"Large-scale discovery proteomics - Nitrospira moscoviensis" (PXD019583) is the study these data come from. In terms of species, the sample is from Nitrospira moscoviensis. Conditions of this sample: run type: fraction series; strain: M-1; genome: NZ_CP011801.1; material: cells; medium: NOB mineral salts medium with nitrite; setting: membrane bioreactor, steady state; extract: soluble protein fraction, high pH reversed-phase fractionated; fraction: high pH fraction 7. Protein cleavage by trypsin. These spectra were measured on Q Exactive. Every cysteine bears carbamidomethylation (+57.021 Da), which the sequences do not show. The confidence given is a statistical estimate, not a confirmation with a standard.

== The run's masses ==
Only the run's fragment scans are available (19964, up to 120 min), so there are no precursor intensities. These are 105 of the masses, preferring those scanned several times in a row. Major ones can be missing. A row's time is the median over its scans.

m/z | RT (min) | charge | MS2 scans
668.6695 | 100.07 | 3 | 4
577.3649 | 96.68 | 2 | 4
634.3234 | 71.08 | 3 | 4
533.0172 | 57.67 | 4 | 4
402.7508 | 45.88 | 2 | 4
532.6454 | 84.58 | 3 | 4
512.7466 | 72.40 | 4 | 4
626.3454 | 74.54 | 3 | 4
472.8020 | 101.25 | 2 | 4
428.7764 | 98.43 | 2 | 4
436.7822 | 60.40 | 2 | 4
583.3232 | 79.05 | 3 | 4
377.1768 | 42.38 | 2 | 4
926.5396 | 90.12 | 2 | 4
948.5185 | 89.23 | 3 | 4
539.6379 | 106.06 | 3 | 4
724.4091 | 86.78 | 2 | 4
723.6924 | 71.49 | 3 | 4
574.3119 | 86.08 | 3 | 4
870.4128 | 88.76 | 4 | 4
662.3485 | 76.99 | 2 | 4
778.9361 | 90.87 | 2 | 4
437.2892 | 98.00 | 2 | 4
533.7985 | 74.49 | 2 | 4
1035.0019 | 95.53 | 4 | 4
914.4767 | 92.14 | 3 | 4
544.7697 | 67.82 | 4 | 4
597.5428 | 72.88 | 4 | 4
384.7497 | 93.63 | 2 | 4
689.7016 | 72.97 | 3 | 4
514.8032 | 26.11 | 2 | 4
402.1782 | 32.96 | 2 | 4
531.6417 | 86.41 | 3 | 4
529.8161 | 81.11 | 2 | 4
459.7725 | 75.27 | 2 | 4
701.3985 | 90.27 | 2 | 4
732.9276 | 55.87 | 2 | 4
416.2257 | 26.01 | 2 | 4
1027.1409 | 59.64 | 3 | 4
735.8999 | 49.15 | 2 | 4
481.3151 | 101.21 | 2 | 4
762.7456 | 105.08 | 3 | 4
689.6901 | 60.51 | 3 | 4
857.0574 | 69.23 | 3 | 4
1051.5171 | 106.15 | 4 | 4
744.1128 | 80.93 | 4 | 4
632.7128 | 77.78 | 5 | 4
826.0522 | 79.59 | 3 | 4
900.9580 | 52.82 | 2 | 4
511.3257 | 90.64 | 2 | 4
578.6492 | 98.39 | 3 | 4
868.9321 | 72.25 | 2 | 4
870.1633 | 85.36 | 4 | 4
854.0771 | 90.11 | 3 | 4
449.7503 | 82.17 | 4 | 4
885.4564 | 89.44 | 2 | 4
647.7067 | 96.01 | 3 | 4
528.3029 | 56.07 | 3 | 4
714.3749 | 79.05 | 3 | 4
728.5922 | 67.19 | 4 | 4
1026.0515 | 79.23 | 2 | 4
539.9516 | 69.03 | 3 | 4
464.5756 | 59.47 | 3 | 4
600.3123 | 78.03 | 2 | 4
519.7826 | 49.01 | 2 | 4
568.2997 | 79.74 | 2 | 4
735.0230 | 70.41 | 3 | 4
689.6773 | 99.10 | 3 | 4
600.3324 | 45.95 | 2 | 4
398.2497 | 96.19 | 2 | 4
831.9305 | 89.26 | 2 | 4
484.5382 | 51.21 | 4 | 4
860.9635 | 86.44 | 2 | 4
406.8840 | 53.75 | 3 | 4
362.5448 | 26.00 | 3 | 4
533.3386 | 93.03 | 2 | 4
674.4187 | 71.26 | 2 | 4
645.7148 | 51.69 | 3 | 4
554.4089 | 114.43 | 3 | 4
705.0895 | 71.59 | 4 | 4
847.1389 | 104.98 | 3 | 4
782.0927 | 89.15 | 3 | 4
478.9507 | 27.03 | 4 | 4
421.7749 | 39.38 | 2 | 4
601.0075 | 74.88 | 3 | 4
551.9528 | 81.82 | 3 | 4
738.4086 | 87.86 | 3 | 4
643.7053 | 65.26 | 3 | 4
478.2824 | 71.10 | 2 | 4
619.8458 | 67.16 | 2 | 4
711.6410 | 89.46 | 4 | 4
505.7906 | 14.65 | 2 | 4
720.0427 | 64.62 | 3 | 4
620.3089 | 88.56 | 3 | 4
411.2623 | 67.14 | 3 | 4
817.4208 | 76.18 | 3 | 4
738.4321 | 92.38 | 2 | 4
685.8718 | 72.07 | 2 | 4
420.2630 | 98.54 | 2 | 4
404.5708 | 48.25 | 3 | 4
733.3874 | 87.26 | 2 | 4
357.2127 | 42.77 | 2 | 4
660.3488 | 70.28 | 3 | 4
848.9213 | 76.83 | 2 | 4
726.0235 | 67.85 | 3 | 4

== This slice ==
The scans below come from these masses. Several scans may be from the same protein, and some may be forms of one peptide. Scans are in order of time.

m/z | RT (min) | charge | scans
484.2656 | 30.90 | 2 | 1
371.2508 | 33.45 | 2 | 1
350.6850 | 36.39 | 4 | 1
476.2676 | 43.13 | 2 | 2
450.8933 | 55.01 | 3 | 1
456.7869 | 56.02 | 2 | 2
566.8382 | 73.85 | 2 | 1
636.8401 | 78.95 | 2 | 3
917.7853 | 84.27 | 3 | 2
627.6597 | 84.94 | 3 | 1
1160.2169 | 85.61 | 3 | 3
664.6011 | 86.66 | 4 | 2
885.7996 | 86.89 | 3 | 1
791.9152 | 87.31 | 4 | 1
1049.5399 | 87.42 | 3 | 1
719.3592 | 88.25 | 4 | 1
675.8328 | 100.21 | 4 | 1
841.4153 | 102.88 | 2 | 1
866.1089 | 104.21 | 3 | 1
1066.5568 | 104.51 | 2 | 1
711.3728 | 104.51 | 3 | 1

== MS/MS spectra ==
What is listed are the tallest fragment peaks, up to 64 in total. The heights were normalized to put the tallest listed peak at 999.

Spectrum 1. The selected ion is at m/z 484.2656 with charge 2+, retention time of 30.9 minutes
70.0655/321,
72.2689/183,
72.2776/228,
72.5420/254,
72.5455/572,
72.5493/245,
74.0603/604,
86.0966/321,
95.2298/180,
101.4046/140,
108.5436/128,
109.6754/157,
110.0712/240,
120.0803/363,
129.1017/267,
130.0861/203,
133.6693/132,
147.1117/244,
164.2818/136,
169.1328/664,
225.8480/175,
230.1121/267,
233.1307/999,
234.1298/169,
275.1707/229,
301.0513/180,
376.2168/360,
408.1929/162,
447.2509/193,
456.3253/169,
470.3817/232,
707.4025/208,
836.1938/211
Sequence: M(+15.99)IFLATQK, probability 99%
Source protein: Lon protease (lon, A0A0K2GGH6)
Labelled peaks:
immonium T: 74.0603
immonium L/I: 86.0966
immonium F: 120.0803
y1-H2O: 129.1017
y1-NH3: 130.0861
y1: 147.1117
a2: 233.1307
y2: 275.1707
y3: 376.2168
b3: 408.1929
y4: 447.2509
y6: 707.4025

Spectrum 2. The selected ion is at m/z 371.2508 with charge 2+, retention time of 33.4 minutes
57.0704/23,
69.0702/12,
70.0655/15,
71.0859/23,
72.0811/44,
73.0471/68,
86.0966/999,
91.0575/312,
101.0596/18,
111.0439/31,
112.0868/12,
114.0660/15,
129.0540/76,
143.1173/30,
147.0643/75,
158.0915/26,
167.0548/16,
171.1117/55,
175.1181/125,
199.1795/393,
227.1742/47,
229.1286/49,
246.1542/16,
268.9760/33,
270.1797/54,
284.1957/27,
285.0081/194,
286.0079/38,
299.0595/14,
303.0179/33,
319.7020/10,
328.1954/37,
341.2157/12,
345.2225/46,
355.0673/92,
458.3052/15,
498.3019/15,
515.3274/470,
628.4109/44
Sequence: LIGIVAR, probability 99%
Source protein: CBS domain-containing protein (NITMOv2_3859, A0A0K2GH30)
Labelled peaks:
immonium V: 72.0811
immonium L/I: 86.0966
immonium R-NH3: 112.0868
int(IG-CO): 143.1173
y1-NH3: 158.0915
int(IG): 171.1117
y1: 175.1181
a2: 199.1795
b2: 227.1742
y2-NH3: 229.1286
y2: 246.1542
int(GIV): 270.1797
b3: 284.1957
y3-NH3: 328.1954
int(GIVA): 341.2157
y3: 345.2225
y4: 458.3052
y5-NH3: 498.3019
y5: 515.3274
y6: 628.4109

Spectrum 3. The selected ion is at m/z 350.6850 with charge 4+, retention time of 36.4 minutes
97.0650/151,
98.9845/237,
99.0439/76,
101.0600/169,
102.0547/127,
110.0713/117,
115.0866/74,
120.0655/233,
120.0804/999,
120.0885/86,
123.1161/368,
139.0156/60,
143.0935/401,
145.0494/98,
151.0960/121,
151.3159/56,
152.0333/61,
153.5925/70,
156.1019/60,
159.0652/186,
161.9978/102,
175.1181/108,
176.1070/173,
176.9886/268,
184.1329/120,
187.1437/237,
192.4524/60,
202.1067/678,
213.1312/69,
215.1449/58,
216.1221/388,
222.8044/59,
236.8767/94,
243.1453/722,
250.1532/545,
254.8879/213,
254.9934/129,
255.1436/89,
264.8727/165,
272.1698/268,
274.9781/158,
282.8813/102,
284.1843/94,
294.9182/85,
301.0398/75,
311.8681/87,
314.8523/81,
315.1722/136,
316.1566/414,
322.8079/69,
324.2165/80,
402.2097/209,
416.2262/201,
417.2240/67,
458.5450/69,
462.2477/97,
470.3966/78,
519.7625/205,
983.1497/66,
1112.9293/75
Sequence: FTLDRFPNHPR, probability 90%
Source protein: Uncharacterized protein (NITMOv2_3392, A0A0K2GG03)
Labelled peaks:
immonium H: 110.0713
immonium F: 120.0804
y1: 175.1181
y2-NH3: 255.1436
y2: 272.1698
y7^2: 462.2477
y8^2: 519.7625

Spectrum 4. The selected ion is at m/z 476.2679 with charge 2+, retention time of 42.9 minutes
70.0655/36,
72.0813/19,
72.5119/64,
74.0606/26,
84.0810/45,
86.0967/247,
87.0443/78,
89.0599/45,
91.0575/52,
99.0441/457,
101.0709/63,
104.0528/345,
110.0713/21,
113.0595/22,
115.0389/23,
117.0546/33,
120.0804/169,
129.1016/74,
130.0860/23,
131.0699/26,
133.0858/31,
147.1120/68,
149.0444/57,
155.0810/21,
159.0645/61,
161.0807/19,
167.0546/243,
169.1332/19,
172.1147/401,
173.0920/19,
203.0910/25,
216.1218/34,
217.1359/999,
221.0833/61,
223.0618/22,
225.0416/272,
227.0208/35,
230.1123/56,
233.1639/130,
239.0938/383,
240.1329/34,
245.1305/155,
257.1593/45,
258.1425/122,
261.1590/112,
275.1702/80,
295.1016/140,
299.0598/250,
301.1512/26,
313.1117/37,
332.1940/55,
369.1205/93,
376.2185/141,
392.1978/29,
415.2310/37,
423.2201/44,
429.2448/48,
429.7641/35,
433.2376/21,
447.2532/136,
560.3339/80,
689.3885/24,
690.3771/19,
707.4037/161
Compared with scan 1, the neutral mass is about 16.00 Da lighter. The peaks in common include scan 1's y1, y2, y3, y4 and y6. Moved by the same mass: scan 1's b3 to 392.1978.
Sequence: MIFLATQK, probability 99%
Source protein: Lon protease (lon, A0A0K2GGH6)
Labelled peaks:
immonium T: 74.0606
immonium K-NH3: 84.0810
immonium L/I: 86.0967
immonium Q: 101.0709
immonium M: 104.0528
immonium F: 120.0804
y1-H2O: 129.1016
y1-NH3: 130.0860
y1: 147.1120
int(AT-H2O): 155.0810
int(AT): 173.0920
a2: 217.1359
int(TQ): 230.1123
int(IF-CO): 233.1639
b2: 245.1305
y2-H2O: 257.1593
y2-NH3: 258.1425
int(IF): 261.1590
y2: 275.1702
int(ATQ): 301.1512
int(FLA): 332.1940
y3: 376.2185
b3: 392.1978
y4-H2O: 429.2448
y4: 447.2532
y5: 560.3339
y6-H2O: 689.3885
y6-NH3: 690.3771
y6: 707.4037

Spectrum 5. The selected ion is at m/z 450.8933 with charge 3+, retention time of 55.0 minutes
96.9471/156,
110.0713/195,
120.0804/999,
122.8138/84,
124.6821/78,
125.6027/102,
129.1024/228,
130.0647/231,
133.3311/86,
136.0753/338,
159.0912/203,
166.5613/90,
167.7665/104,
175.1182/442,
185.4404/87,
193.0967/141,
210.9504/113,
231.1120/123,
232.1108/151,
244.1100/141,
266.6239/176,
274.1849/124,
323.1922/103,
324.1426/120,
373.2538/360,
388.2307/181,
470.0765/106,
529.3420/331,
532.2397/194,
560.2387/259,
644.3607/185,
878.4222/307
Sequence: RCGWFDGVVVR, probability 99%
Source protein: Adenylosuccinate synthetase (purA, A0A0K2GHK8)
Labelled peaks:
immonium F: 120.0804
immonium W: 159.0912
y1: 175.1182
y2: 274.1849
y3: 373.2538
y5: 529.3420
a4: 532.2397
b4: 560.2387
y6: 644.3607

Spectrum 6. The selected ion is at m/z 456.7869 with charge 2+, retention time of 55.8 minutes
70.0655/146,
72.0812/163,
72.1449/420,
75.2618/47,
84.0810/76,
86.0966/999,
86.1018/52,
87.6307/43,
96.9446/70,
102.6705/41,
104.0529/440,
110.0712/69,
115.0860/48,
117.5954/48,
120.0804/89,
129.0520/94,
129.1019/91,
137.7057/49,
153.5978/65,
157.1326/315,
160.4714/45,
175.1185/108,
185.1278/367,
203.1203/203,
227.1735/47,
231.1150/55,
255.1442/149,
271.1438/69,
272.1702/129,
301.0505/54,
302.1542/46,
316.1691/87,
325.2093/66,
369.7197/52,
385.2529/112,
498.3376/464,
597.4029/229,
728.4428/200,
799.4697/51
Sequence: LAMVILPR, probability 99%
Source protein: Lon protease (lon, A0A0K2GGH6)
Labelled peaks:
immonium P: 70.0655
immonium V: 72.0812
immonium L/I: 86.0966
immonium M: 104.0529
a2: 157.1326
y1: 175.1185
b2: 185.1278
int(MV-CO): 203.1203
int(IL): 227.1735
int(MV): 231.1150
y2-NH3: 255.1442
y2: 272.1702
int(AMV): 302.1542
b3: 316.1691
y3: 385.2529
y4: 498.3376
y5: 597.4029
y6: 728.4428
y7: 799.4697

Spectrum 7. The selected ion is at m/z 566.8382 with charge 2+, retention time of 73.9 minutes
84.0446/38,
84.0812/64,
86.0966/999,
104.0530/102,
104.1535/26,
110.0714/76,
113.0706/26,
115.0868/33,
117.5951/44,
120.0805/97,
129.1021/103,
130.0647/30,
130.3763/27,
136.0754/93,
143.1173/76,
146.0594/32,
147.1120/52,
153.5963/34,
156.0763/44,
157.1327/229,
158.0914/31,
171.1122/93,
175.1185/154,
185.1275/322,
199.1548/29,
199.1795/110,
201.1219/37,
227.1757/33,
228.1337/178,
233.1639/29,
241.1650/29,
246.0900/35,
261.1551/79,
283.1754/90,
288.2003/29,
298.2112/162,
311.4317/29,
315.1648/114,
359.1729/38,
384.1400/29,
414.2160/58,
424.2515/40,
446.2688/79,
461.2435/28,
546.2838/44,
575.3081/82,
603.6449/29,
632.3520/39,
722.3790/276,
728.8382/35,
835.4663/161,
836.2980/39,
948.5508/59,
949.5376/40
Sequence: ALLLFETVAR, probability 99%
Source protein: Uncharacterized protein (NITMOv2_3392, A0A0K2GG03)
Labelled peaks:
immonium E-H2O: 84.0446
immonium L/I: 86.0966
immonium F: 120.0805
int(VA-CO): 143.1173
a2: 157.1327
y1-NH3: 158.0914
int(VA): 171.1122
y1: 175.1185
b2: 185.1275
int(LL-CO): 199.1795
int(TV): 201.1219
int(LL): 227.1757
b3: 298.2112
y4: 446.2688
y5: 575.3081
y6: 722.3790
y7: 835.4663
y8: 948.5508

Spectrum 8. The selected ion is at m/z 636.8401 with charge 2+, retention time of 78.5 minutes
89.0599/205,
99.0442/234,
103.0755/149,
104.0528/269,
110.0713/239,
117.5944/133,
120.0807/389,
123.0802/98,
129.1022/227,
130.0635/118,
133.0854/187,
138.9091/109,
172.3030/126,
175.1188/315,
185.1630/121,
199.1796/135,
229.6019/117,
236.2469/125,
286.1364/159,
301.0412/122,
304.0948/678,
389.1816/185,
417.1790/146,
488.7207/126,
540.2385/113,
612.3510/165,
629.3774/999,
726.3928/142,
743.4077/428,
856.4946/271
Sequence: MGDLLNPPLFR, probability 99%
Source protein: Adenylosuccinate synthetase (purA, A0A0K2GHK8)
Labelled peaks:
immonium M: 104.0528
immonium F: 120.0807
y1: 175.1188
int(GDL): 286.1364
b3: 304.0948
a4: 389.1816
b4: 417.1790
y5-NH3: 612.3510
y5: 629.3774
y6-NH3: 726.3928
y6: 743.4077
y7: 856.4946

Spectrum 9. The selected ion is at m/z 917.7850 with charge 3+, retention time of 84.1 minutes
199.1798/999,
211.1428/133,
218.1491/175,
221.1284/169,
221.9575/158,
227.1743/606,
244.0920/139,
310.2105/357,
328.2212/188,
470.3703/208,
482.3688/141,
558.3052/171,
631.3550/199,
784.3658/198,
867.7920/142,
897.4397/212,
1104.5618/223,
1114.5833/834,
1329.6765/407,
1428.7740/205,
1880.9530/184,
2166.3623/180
Sequence: IITFSMANADQMVSQPDVTAHYIAK, probability 90%
Source protein: 3-oxoacyl-(Acyl-carrier-protein) reductase (fabG, A0A0K2GHN6)
Labelled peaks:
a2: 199.1798
y2: 218.1491
b2: 227.1743
int(DQ): 244.0920
b3-H2O: 310.2105
b3: 328.2212
y5: 631.3550
y10: 1114.5833
y12: 1329.6765

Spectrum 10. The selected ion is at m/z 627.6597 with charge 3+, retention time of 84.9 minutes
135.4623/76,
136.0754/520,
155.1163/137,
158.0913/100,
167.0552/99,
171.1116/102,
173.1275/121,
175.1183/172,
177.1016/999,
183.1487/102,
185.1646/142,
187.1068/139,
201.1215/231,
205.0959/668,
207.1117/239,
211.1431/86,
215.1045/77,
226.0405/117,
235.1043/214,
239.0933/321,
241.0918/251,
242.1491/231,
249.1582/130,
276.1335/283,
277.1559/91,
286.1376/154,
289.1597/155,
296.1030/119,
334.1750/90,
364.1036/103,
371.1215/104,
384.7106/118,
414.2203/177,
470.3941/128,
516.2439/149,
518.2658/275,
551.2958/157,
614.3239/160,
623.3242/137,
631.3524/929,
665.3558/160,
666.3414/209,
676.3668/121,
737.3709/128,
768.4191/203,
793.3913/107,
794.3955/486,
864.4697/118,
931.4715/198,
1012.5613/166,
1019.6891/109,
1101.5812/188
Sequence: GFAYLDIGLYHPPVYR, probability 99%
Source protein: Anthranilate phosphoribosyltransferase (trpD, A0A0K2G7C8)
Labelled peaks:
immonium Y: 136.0754
y1-NH3: 158.0913
int(IG): 171.1116
y1: 175.1183
a2: 177.1016
b2: 205.0959
int(YL-CO): 249.1582
b3: 276.1335
int(YL): 277.1559
int(DIG): 286.1376
int(GLY): 334.1750
y6^2: 384.7106
y9^2: 551.2958
y5-NH3: 614.3239
y5: 631.3524
y11^2: 665.3558
y6: 768.4191
y7: 931.4715
y9: 1101.5812

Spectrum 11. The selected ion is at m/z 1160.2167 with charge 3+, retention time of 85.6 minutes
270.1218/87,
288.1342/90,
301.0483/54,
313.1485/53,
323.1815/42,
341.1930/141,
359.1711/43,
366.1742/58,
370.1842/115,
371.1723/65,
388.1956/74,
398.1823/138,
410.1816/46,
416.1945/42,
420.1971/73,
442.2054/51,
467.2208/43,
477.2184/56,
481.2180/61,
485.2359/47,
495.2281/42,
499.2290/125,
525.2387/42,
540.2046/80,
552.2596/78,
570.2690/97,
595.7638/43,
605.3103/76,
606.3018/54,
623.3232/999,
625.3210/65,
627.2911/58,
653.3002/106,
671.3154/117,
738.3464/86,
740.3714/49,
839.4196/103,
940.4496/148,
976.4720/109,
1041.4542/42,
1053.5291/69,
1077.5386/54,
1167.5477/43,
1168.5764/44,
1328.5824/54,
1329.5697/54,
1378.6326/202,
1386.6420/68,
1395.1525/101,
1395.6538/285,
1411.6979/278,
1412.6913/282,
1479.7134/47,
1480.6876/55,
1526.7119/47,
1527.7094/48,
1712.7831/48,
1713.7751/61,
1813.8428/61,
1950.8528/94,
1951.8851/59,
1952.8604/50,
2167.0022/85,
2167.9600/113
Sequence: unassigned

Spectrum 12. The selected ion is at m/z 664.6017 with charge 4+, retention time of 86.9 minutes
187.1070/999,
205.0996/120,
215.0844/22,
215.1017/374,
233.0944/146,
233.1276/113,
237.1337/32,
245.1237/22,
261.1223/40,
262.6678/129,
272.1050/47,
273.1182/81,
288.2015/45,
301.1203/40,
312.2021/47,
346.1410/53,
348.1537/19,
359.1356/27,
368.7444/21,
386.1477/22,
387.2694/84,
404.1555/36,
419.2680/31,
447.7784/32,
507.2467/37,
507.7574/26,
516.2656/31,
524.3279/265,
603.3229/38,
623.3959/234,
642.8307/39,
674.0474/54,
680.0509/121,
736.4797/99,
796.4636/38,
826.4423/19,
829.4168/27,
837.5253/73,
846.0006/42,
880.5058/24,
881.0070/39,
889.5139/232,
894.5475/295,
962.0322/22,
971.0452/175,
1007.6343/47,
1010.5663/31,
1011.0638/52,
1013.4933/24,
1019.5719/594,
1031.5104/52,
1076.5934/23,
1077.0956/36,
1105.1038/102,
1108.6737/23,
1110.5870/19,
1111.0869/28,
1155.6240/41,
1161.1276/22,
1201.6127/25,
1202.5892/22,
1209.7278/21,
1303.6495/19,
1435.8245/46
Sequence: DVMTGNPYSVRPETTLGTLVHVLR, probability 99%
Source protein: CBS domain-containing protein (NITMOv2_3859, A0A0K2GH30)
Labelled peaks:
a2: 187.1070
int(MT-CO): 205.0996
int(MT-H2O): 215.0844
b2: 215.1017
int(MT): 233.0944
int(PY-CO): 233.1276
int(VH): 237.1337
int(PY): 261.1223
y4^2: 262.6678
int(TGN): 273.1182
y2: 288.2015
y5^2: 312.2021
b3: 346.1410
int(PYS): 348.1537
y6^2: 368.7444
y3: 387.2694
int(MTGN): 404.1555
y7^2: 419.2680
y8^2: 447.7784
y4: 524.3279
int(PYSVR): 603.3229
y5: 623.3959
y18^3: 680.0509
y6: 736.4797
y14^2: 796.4636
y7: 837.5253
y15^2: 846.0006
y16-H2O^2: 880.5058
y16-NH3^2: 881.0070
y16^2: 889.5139
y8: 894.5475
y17-H2O^2: 962.0322
y17^2: 971.0452
y9: 1007.6343
y18-H2O^2: 1010.5663
y18-NH3^2: 1011.0638
y18^2: 1019.5719
y19^2: 1076.5934
y19^2 isotope: 1077.0956
y20^2: 1105.1038
y10: 1108.6737
y21^2: 1155.6240
y11: 1209.7278
y13: 1435.8245

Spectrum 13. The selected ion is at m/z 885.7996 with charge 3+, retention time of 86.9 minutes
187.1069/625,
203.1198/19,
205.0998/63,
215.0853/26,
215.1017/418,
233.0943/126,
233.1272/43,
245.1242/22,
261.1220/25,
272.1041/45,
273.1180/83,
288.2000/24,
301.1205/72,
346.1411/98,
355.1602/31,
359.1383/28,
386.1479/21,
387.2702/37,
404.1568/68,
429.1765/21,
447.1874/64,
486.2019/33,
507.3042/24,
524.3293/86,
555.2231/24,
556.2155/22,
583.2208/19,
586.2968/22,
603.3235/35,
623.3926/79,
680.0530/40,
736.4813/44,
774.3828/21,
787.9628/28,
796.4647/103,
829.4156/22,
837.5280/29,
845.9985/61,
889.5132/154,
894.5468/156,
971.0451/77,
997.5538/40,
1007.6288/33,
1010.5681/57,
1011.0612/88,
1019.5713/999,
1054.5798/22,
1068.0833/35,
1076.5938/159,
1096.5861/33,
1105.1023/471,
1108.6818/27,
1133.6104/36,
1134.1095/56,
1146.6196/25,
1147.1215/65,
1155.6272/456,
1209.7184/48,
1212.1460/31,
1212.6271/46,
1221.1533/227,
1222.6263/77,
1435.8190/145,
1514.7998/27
The same neutral mass as scan 12, at another charge and at about the same time. Recurring here: that scan's y14^2, y15^2, y16^2, y17^2, y18^2, y19^2, y20^2 and y21^2.
Sequence: DVMTGNPYSVRPETTLGTLVHVLR, probability 99%
Source protein: CBS domain-containing protein (NITMOv2_3859, A0A0K2GH30)
Labelled peaks:
a2: 187.1069
int(MT-CO): 205.0998
int(MT-H2O): 215.0853
b2: 215.1017
int(MT): 233.0943
int(PY-CO): 233.1272
int(PY): 261.1220
int(TGN): 273.1180
y2: 288.2000
b3: 346.1411
y3: 387.2702
int(MTGN): 404.1568
b4-H2O: 429.1765
b4: 447.1874
b5-H2O: 486.2019
y4-NH3: 507.3042
y4: 524.3293
int(PYSVR): 603.3235
y5: 623.3926
y6: 736.4813
y14^2: 796.4647
y7: 837.5280
y15^2: 845.9985
y16^2: 889.5132
y8: 894.5468
y17^2: 971.0451
y9: 1007.6288
y18-H2O^2: 1010.5681
y18-NH3^2: 1011.0612
y18^2: 1019.5713
y19-NH3^2: 1068.0833
y19^2: 1076.5938
y20-NH3^2: 1096.5861
y20^2: 1105.1023
y10: 1108.6818
y21-H2O^2: 1146.6196
y21-NH3^2: 1147.1215
y21^2: 1155.6272
y11: 1209.7184
y22-H2O^2: 1212.1460
y22-NH3^2: 1212.6271
y22^2: 1221.1533
y13: 1435.8190

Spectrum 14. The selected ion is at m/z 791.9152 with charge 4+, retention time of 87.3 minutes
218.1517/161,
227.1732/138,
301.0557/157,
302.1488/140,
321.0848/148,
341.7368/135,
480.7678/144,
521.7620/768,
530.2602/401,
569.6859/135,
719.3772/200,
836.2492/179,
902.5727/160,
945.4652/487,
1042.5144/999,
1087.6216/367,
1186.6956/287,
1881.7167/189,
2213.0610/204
Sequence: LLAPHGITVNAVSP(+15.99)GFIDSGSAPPEELAGMAK with an M+2 precursor, probability 60%; alternatively something unlisted, probability 40%
Source protein: 3-oxoacyl-(Acyl-carrier-protein) reductase (fabG, A0A0K2GHN6), if the peptide is right
Labelled peaks:
y2: 218.1517
b2: 227.1732
y10^2: 521.7620
y7: 719.3772
y9: 945.4652
y10: 1042.5144
b11: 1087.6216
b12: 1186.6956

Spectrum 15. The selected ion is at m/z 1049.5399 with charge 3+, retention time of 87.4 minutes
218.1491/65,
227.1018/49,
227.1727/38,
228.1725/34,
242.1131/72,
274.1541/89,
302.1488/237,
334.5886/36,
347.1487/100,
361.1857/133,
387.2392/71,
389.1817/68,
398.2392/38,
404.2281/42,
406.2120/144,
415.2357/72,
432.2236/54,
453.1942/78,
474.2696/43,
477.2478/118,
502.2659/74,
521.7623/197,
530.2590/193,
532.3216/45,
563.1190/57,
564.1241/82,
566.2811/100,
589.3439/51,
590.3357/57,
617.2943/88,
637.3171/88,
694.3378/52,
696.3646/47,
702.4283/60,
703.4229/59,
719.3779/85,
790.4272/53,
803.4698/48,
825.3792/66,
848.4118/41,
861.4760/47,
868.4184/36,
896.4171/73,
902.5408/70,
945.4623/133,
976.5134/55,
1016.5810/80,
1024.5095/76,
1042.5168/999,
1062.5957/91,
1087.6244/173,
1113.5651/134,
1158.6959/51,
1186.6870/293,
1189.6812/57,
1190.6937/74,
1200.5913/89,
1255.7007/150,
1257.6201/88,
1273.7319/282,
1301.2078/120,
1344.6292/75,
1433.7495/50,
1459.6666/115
Sequence: LLAPHGITVNAVSPGFIDSGSAPPEELAGMAK, probability 99%
Source protein: 3-oxoacyl-(Acyl-carrier-protein) reductase (fabG, A0A0K2GHN6)
Labelled peaks:
y2: 218.1491
int(PE): 227.1018
b2: 227.1727
int(SPG): 242.1131
int(PGF): 302.1488
y4-NH3: 389.1817
y4: 406.2120
int(PPEE): 453.1942
y5: 477.2478
y10^2: 521.7623
int(PGFID): 530.2590
b5: 532.3216
int(PPEEL): 566.2811
b6: 589.3439
y6: 590.3357
int(PGFIDS): 617.2943
int(PPEELA): 637.3171
b7: 702.4283
y7: 719.3779
b8: 803.4698
y8: 848.4118
b9: 902.5408
y9: 945.4623
b10: 1016.5810
y10-H2O: 1024.5095
y10: 1042.5168
b11: 1087.6244
y11: 1113.5651
a12: 1158.6959
b12: 1186.6870
y12: 1200.5913
b13-H2O: 1255.7007
y13: 1257.6201
b13: 1273.7319
y14: 1344.6292
y15: 1459.6666

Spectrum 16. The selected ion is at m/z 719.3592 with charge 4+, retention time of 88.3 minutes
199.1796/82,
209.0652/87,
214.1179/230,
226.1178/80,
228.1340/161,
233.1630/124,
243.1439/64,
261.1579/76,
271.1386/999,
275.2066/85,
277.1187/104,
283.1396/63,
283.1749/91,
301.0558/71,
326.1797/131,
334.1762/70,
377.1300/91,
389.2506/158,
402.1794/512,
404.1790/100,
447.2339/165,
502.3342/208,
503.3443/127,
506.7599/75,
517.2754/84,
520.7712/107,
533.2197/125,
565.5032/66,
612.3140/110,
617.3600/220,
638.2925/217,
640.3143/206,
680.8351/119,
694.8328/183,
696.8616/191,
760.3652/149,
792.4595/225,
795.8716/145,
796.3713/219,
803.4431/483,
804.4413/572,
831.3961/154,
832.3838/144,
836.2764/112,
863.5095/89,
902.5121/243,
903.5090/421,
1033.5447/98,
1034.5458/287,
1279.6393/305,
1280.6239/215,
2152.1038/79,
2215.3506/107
Sequence: none found

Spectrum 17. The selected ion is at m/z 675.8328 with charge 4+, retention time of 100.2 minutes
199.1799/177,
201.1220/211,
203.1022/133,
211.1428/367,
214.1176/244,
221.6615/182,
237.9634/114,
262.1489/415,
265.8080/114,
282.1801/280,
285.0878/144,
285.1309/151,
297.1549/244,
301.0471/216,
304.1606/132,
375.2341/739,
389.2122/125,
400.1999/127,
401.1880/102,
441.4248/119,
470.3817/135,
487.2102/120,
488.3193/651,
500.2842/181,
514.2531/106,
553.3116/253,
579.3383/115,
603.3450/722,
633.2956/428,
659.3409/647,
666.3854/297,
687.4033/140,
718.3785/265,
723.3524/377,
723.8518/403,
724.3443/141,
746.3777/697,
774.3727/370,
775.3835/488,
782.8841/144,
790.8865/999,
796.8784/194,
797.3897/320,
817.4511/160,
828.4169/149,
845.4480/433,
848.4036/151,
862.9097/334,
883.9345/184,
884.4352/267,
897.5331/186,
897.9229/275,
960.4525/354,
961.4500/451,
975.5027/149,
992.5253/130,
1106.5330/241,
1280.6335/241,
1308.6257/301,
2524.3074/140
Sequence: SERPYIVFCGVHFMAETADILSR with an M+2 precursor, probability 99%
Source protein: Quinolinate synthase (nadA, A0A0K2G935)
Labelled peaks:
y2: 262.1489
y3: 375.2341
int(HFMA): 487.2102
y4: 488.3193
y5: 603.3450
b5: 633.2956
b12^2: 723.3524
b12^2 isotope: 723.8518
b6: 746.3777
b13^2: 796.8784
a7: 817.4511
b7-NH3: 828.4169
b7: 845.4480
b15^2: 897.9229
y9: 975.5027
b8: 992.5253
y10: 1106.5330
a11: 1280.6335
b11: 1308.6257

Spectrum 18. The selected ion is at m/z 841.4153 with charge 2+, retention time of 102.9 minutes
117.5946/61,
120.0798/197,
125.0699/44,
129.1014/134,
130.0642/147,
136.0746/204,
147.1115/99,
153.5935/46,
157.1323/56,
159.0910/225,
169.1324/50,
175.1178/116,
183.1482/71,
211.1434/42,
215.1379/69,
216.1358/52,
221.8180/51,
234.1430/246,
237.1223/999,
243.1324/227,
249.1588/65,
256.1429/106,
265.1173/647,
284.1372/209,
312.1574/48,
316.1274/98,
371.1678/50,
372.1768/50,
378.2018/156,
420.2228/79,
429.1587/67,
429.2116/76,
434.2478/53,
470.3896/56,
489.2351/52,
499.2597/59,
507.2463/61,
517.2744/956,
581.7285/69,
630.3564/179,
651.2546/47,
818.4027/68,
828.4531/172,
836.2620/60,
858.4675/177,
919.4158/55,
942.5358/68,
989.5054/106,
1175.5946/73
Sequence: TYLEWMVELPWSK, probability 99%
Source protein: Lon protease (lon, A0A0K2GGH6)
Labelled peaks:
y1-H2O: 129.1014
immonium Y: 136.0746
y1: 147.1115
immonium W: 159.0910
int(LP-CO): 183.1482
int(LP): 211.1434
int(LE-CO): 215.1379
y2-H2O: 216.1358
y2: 234.1430
a2: 237.1223
int(LE): 243.1324
int(PW-CO): 256.1429
b2: 265.1173
int(PW): 284.1372
int(EW): 316.1274
int(PWS): 371.1678
b3: 378.2018
y3: 420.2228
int(LEW): 429.2116
b4-H2O: 489.2351
y4-H2O: 499.2597
b4: 507.2463
y4: 517.2744
y5: 630.3564
y7: 858.4675
y8: 989.5054
y9: 1175.5946

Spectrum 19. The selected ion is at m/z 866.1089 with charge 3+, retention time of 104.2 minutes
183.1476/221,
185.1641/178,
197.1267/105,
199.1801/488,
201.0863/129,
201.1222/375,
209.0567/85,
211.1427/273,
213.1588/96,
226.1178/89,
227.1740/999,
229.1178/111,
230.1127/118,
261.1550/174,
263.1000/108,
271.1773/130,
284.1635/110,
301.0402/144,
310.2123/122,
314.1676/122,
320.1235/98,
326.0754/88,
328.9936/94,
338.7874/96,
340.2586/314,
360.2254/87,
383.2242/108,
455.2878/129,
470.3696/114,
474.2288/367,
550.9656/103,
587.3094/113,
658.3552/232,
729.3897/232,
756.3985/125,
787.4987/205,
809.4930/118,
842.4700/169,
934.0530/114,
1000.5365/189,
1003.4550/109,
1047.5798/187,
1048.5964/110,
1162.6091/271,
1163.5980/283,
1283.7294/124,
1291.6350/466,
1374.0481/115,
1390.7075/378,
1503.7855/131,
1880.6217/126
Sequence: SLVTQPILYGFDFDGTLAALSPDR, probability 90%
Source protein: Putative Trehalose-phosphatase (NITMOv2_2495, A0A0K2GD95)
Labelled peaks:
b2: 201.1222
b4-H2O: 383.2242
y4: 474.2288
y5: 587.3094
y6: 658.3552
y7: 729.3897
y8: 842.4700
y10: 1000.5365

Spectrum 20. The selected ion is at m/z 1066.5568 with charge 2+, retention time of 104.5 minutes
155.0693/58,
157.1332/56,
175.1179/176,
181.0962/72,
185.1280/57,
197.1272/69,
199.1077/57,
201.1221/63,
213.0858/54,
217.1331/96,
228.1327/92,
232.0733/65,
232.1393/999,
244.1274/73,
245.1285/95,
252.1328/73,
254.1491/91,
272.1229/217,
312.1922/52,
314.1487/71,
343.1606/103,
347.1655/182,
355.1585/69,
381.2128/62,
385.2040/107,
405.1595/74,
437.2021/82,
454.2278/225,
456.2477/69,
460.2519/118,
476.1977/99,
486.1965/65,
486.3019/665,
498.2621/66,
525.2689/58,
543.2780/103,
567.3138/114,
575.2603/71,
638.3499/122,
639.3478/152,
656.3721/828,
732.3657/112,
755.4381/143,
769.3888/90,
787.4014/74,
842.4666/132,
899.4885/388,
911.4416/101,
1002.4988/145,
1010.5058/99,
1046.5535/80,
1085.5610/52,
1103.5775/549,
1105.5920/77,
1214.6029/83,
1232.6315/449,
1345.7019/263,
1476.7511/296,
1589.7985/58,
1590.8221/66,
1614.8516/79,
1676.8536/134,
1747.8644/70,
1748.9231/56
Sequence: GDVIASLMIEGFGSVPVLDGR, probability 99%
Source protein: CBS domain-containing protein (NITMOv2_3859, A0A0K2GH30)
Labelled peaks:
int(IA-CO): 157.1332
y1: 175.1179
int(IA): 185.1280
int(VP): 197.1272
int(SL): 201.1221
y2: 232.1393
a3: 244.1274
int(LM): 245.1285
b3: 272.1229
y3: 347.1655
b4: 385.2040
b5: 456.2477
y4: 460.2519
b6-H2O: 525.2689
b6: 543.2780
b7-H2O: 638.3499
y6-NH3: 639.3478
b7: 656.3721
y7: 755.4381
b8-H2O: 769.3888
b8: 787.4014
y8: 842.4666
y9: 899.4885
y10: 1046.5535
y11-H2O: 1085.5610
y11: 1103.5775
y12-H2O: 1214.6029
y12: 1232.6315
y13: 1345.7019
b15: 1476.7511
y15: 1589.7985
y16: 1676.8536
y17: 1747.8644

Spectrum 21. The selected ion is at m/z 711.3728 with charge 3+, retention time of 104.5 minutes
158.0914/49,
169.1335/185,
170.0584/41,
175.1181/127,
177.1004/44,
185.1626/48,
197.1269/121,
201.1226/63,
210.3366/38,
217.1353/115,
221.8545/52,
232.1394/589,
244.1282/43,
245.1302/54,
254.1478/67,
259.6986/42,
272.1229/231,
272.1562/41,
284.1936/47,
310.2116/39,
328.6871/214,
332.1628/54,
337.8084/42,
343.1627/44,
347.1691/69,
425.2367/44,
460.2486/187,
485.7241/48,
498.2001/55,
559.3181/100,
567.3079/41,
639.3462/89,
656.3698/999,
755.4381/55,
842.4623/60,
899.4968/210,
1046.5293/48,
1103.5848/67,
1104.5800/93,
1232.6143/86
The same neutral mass as scan 20, at another charge and at about the same time. Recurring here: scan 20's y2, y3, y4, y7, y8, y9, y11 and y12.
Sequence: GDVIASLMIEGFGSVPVLDGR, probability 99%
Source protein: CBS domain-containing protein (NITMOv2_3859, A0A0K2GH30)
Labelled peaks:
y1-NH3: 158.0914
int(VP-CO): 169.1335
y1: 175.1181
int(VP): 197.1269
int(SL): 201.1226
int(LM-CO): 217.1353
y2: 232.1394
a3: 244.1282
int(LM): 245.1302
b3: 272.1229
int(VIA): 284.1936
int(PVL): 310.2116
y6^2: 328.6871
int(SLM): 332.1628
y3: 347.1691
int(PVLD): 425.2367
y4: 460.2486
y5: 559.3181
y6-NH3: 639.3462
b7: 656.3698
y7: 755.4381
y8: 842.4623
y9: 899.4968
y11: 1103.5848
y12: 1232.6143

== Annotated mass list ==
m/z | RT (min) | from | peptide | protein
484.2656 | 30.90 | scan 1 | M(+15.99)IFLATQK | lon
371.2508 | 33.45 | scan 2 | LIGIVAR | CBS domain-containing protein (A0A0K2GH30)
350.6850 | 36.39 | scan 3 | FTLDRFPNHPR | Uncharacterized protein (A0A0K2GG03)
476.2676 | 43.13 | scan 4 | MIFLATQK | lon
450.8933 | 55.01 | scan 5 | RCGWFDGVVVR | purA
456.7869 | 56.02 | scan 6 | LAMVILPR | lon
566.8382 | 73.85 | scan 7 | ALLLFETVAR | Uncharacterized protein (A0A0K2GG03)
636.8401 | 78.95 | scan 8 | MGDLLNPPLFR | purA
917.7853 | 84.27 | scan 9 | IITFSMANADQMVSQPDVTAHYIAK | fabG
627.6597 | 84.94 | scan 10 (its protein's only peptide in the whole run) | GFAYLDIGLYHPPVYR | trpD (rests on one peptide)
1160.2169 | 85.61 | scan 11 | not assigned | -
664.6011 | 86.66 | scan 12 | DVMTGNPYSVRPETTLGTLVHVLR | CBS domain-containing protein (A0A0K2GH30)
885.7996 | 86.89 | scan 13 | DVMTGNPYSVRPETTLGTLVHVLR | CBS domain-containing protein (A0A0K2GH30)
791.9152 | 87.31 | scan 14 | LLAPHGITVNAVSP(+15.99)GFIDSGSAPPEELAGMAK with an M+2 precursor (uncertain) | fabG, if the peptide is right
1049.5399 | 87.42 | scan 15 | LLAPHGITVNAVSPGFIDSGSAPPEELAGMAK | fabG
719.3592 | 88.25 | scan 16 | not assigned | -
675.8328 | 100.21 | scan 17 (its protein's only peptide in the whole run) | SERPYIVFCGVHFMAETADILSR with an M+2 precursor | nadA (rests on one peptide)
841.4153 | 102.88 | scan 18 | TYLEWMVELPWSK | lon
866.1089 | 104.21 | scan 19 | SLVTQPILYGFDFDGTLAALSPDR | Putative Trehalose-phosphatase (A0A0K2GD95)
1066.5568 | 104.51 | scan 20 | GDVIASLMIEGFGSVPVLDGR | CBS domain-containing protein (A0A0K2GH30)
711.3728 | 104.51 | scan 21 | GDVIASLMIEGFGSVPVLDGR | CBS domain-containing protein (A0A0K2GH30)

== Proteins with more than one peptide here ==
- Scans 1, 4, 6 and 18: 3 peptides of Lon protease (lon, A0A0K2GGH6). These scans cover residues 59-66, 305-317 and 743-750 of its 835 residues.
- Scans 2, 12, 13, 20 and 21: 3 peptides of CBS domain-containing protein (NITMOv2_3859, A0A0K2GH30). These scans cover residues 37-57, 86-109 and 125-131 of its 147 residues.
- Scans 3 and 7: 2 peptides of Uncharacterized protein (NITMOv2_3392, A0A0K2GG03). These scans cover residues 70-90 of its 213 residues.
- Scans 5 and 8: 2 peptides of Adenylosuccinate synthetase (purA, A0A0K2GHK8). These scans cover residues 148-158 and 306-316 of its 438 residues.
- Scans 9 and 15: 2 peptides of 3-oxoacyl-(Acyl-carrier-protein) reductase (fabG, A0A0K2GHN6). These scans cover residues 135-159 and 172-203 of its 244 residues. Scan 14 may belong here too.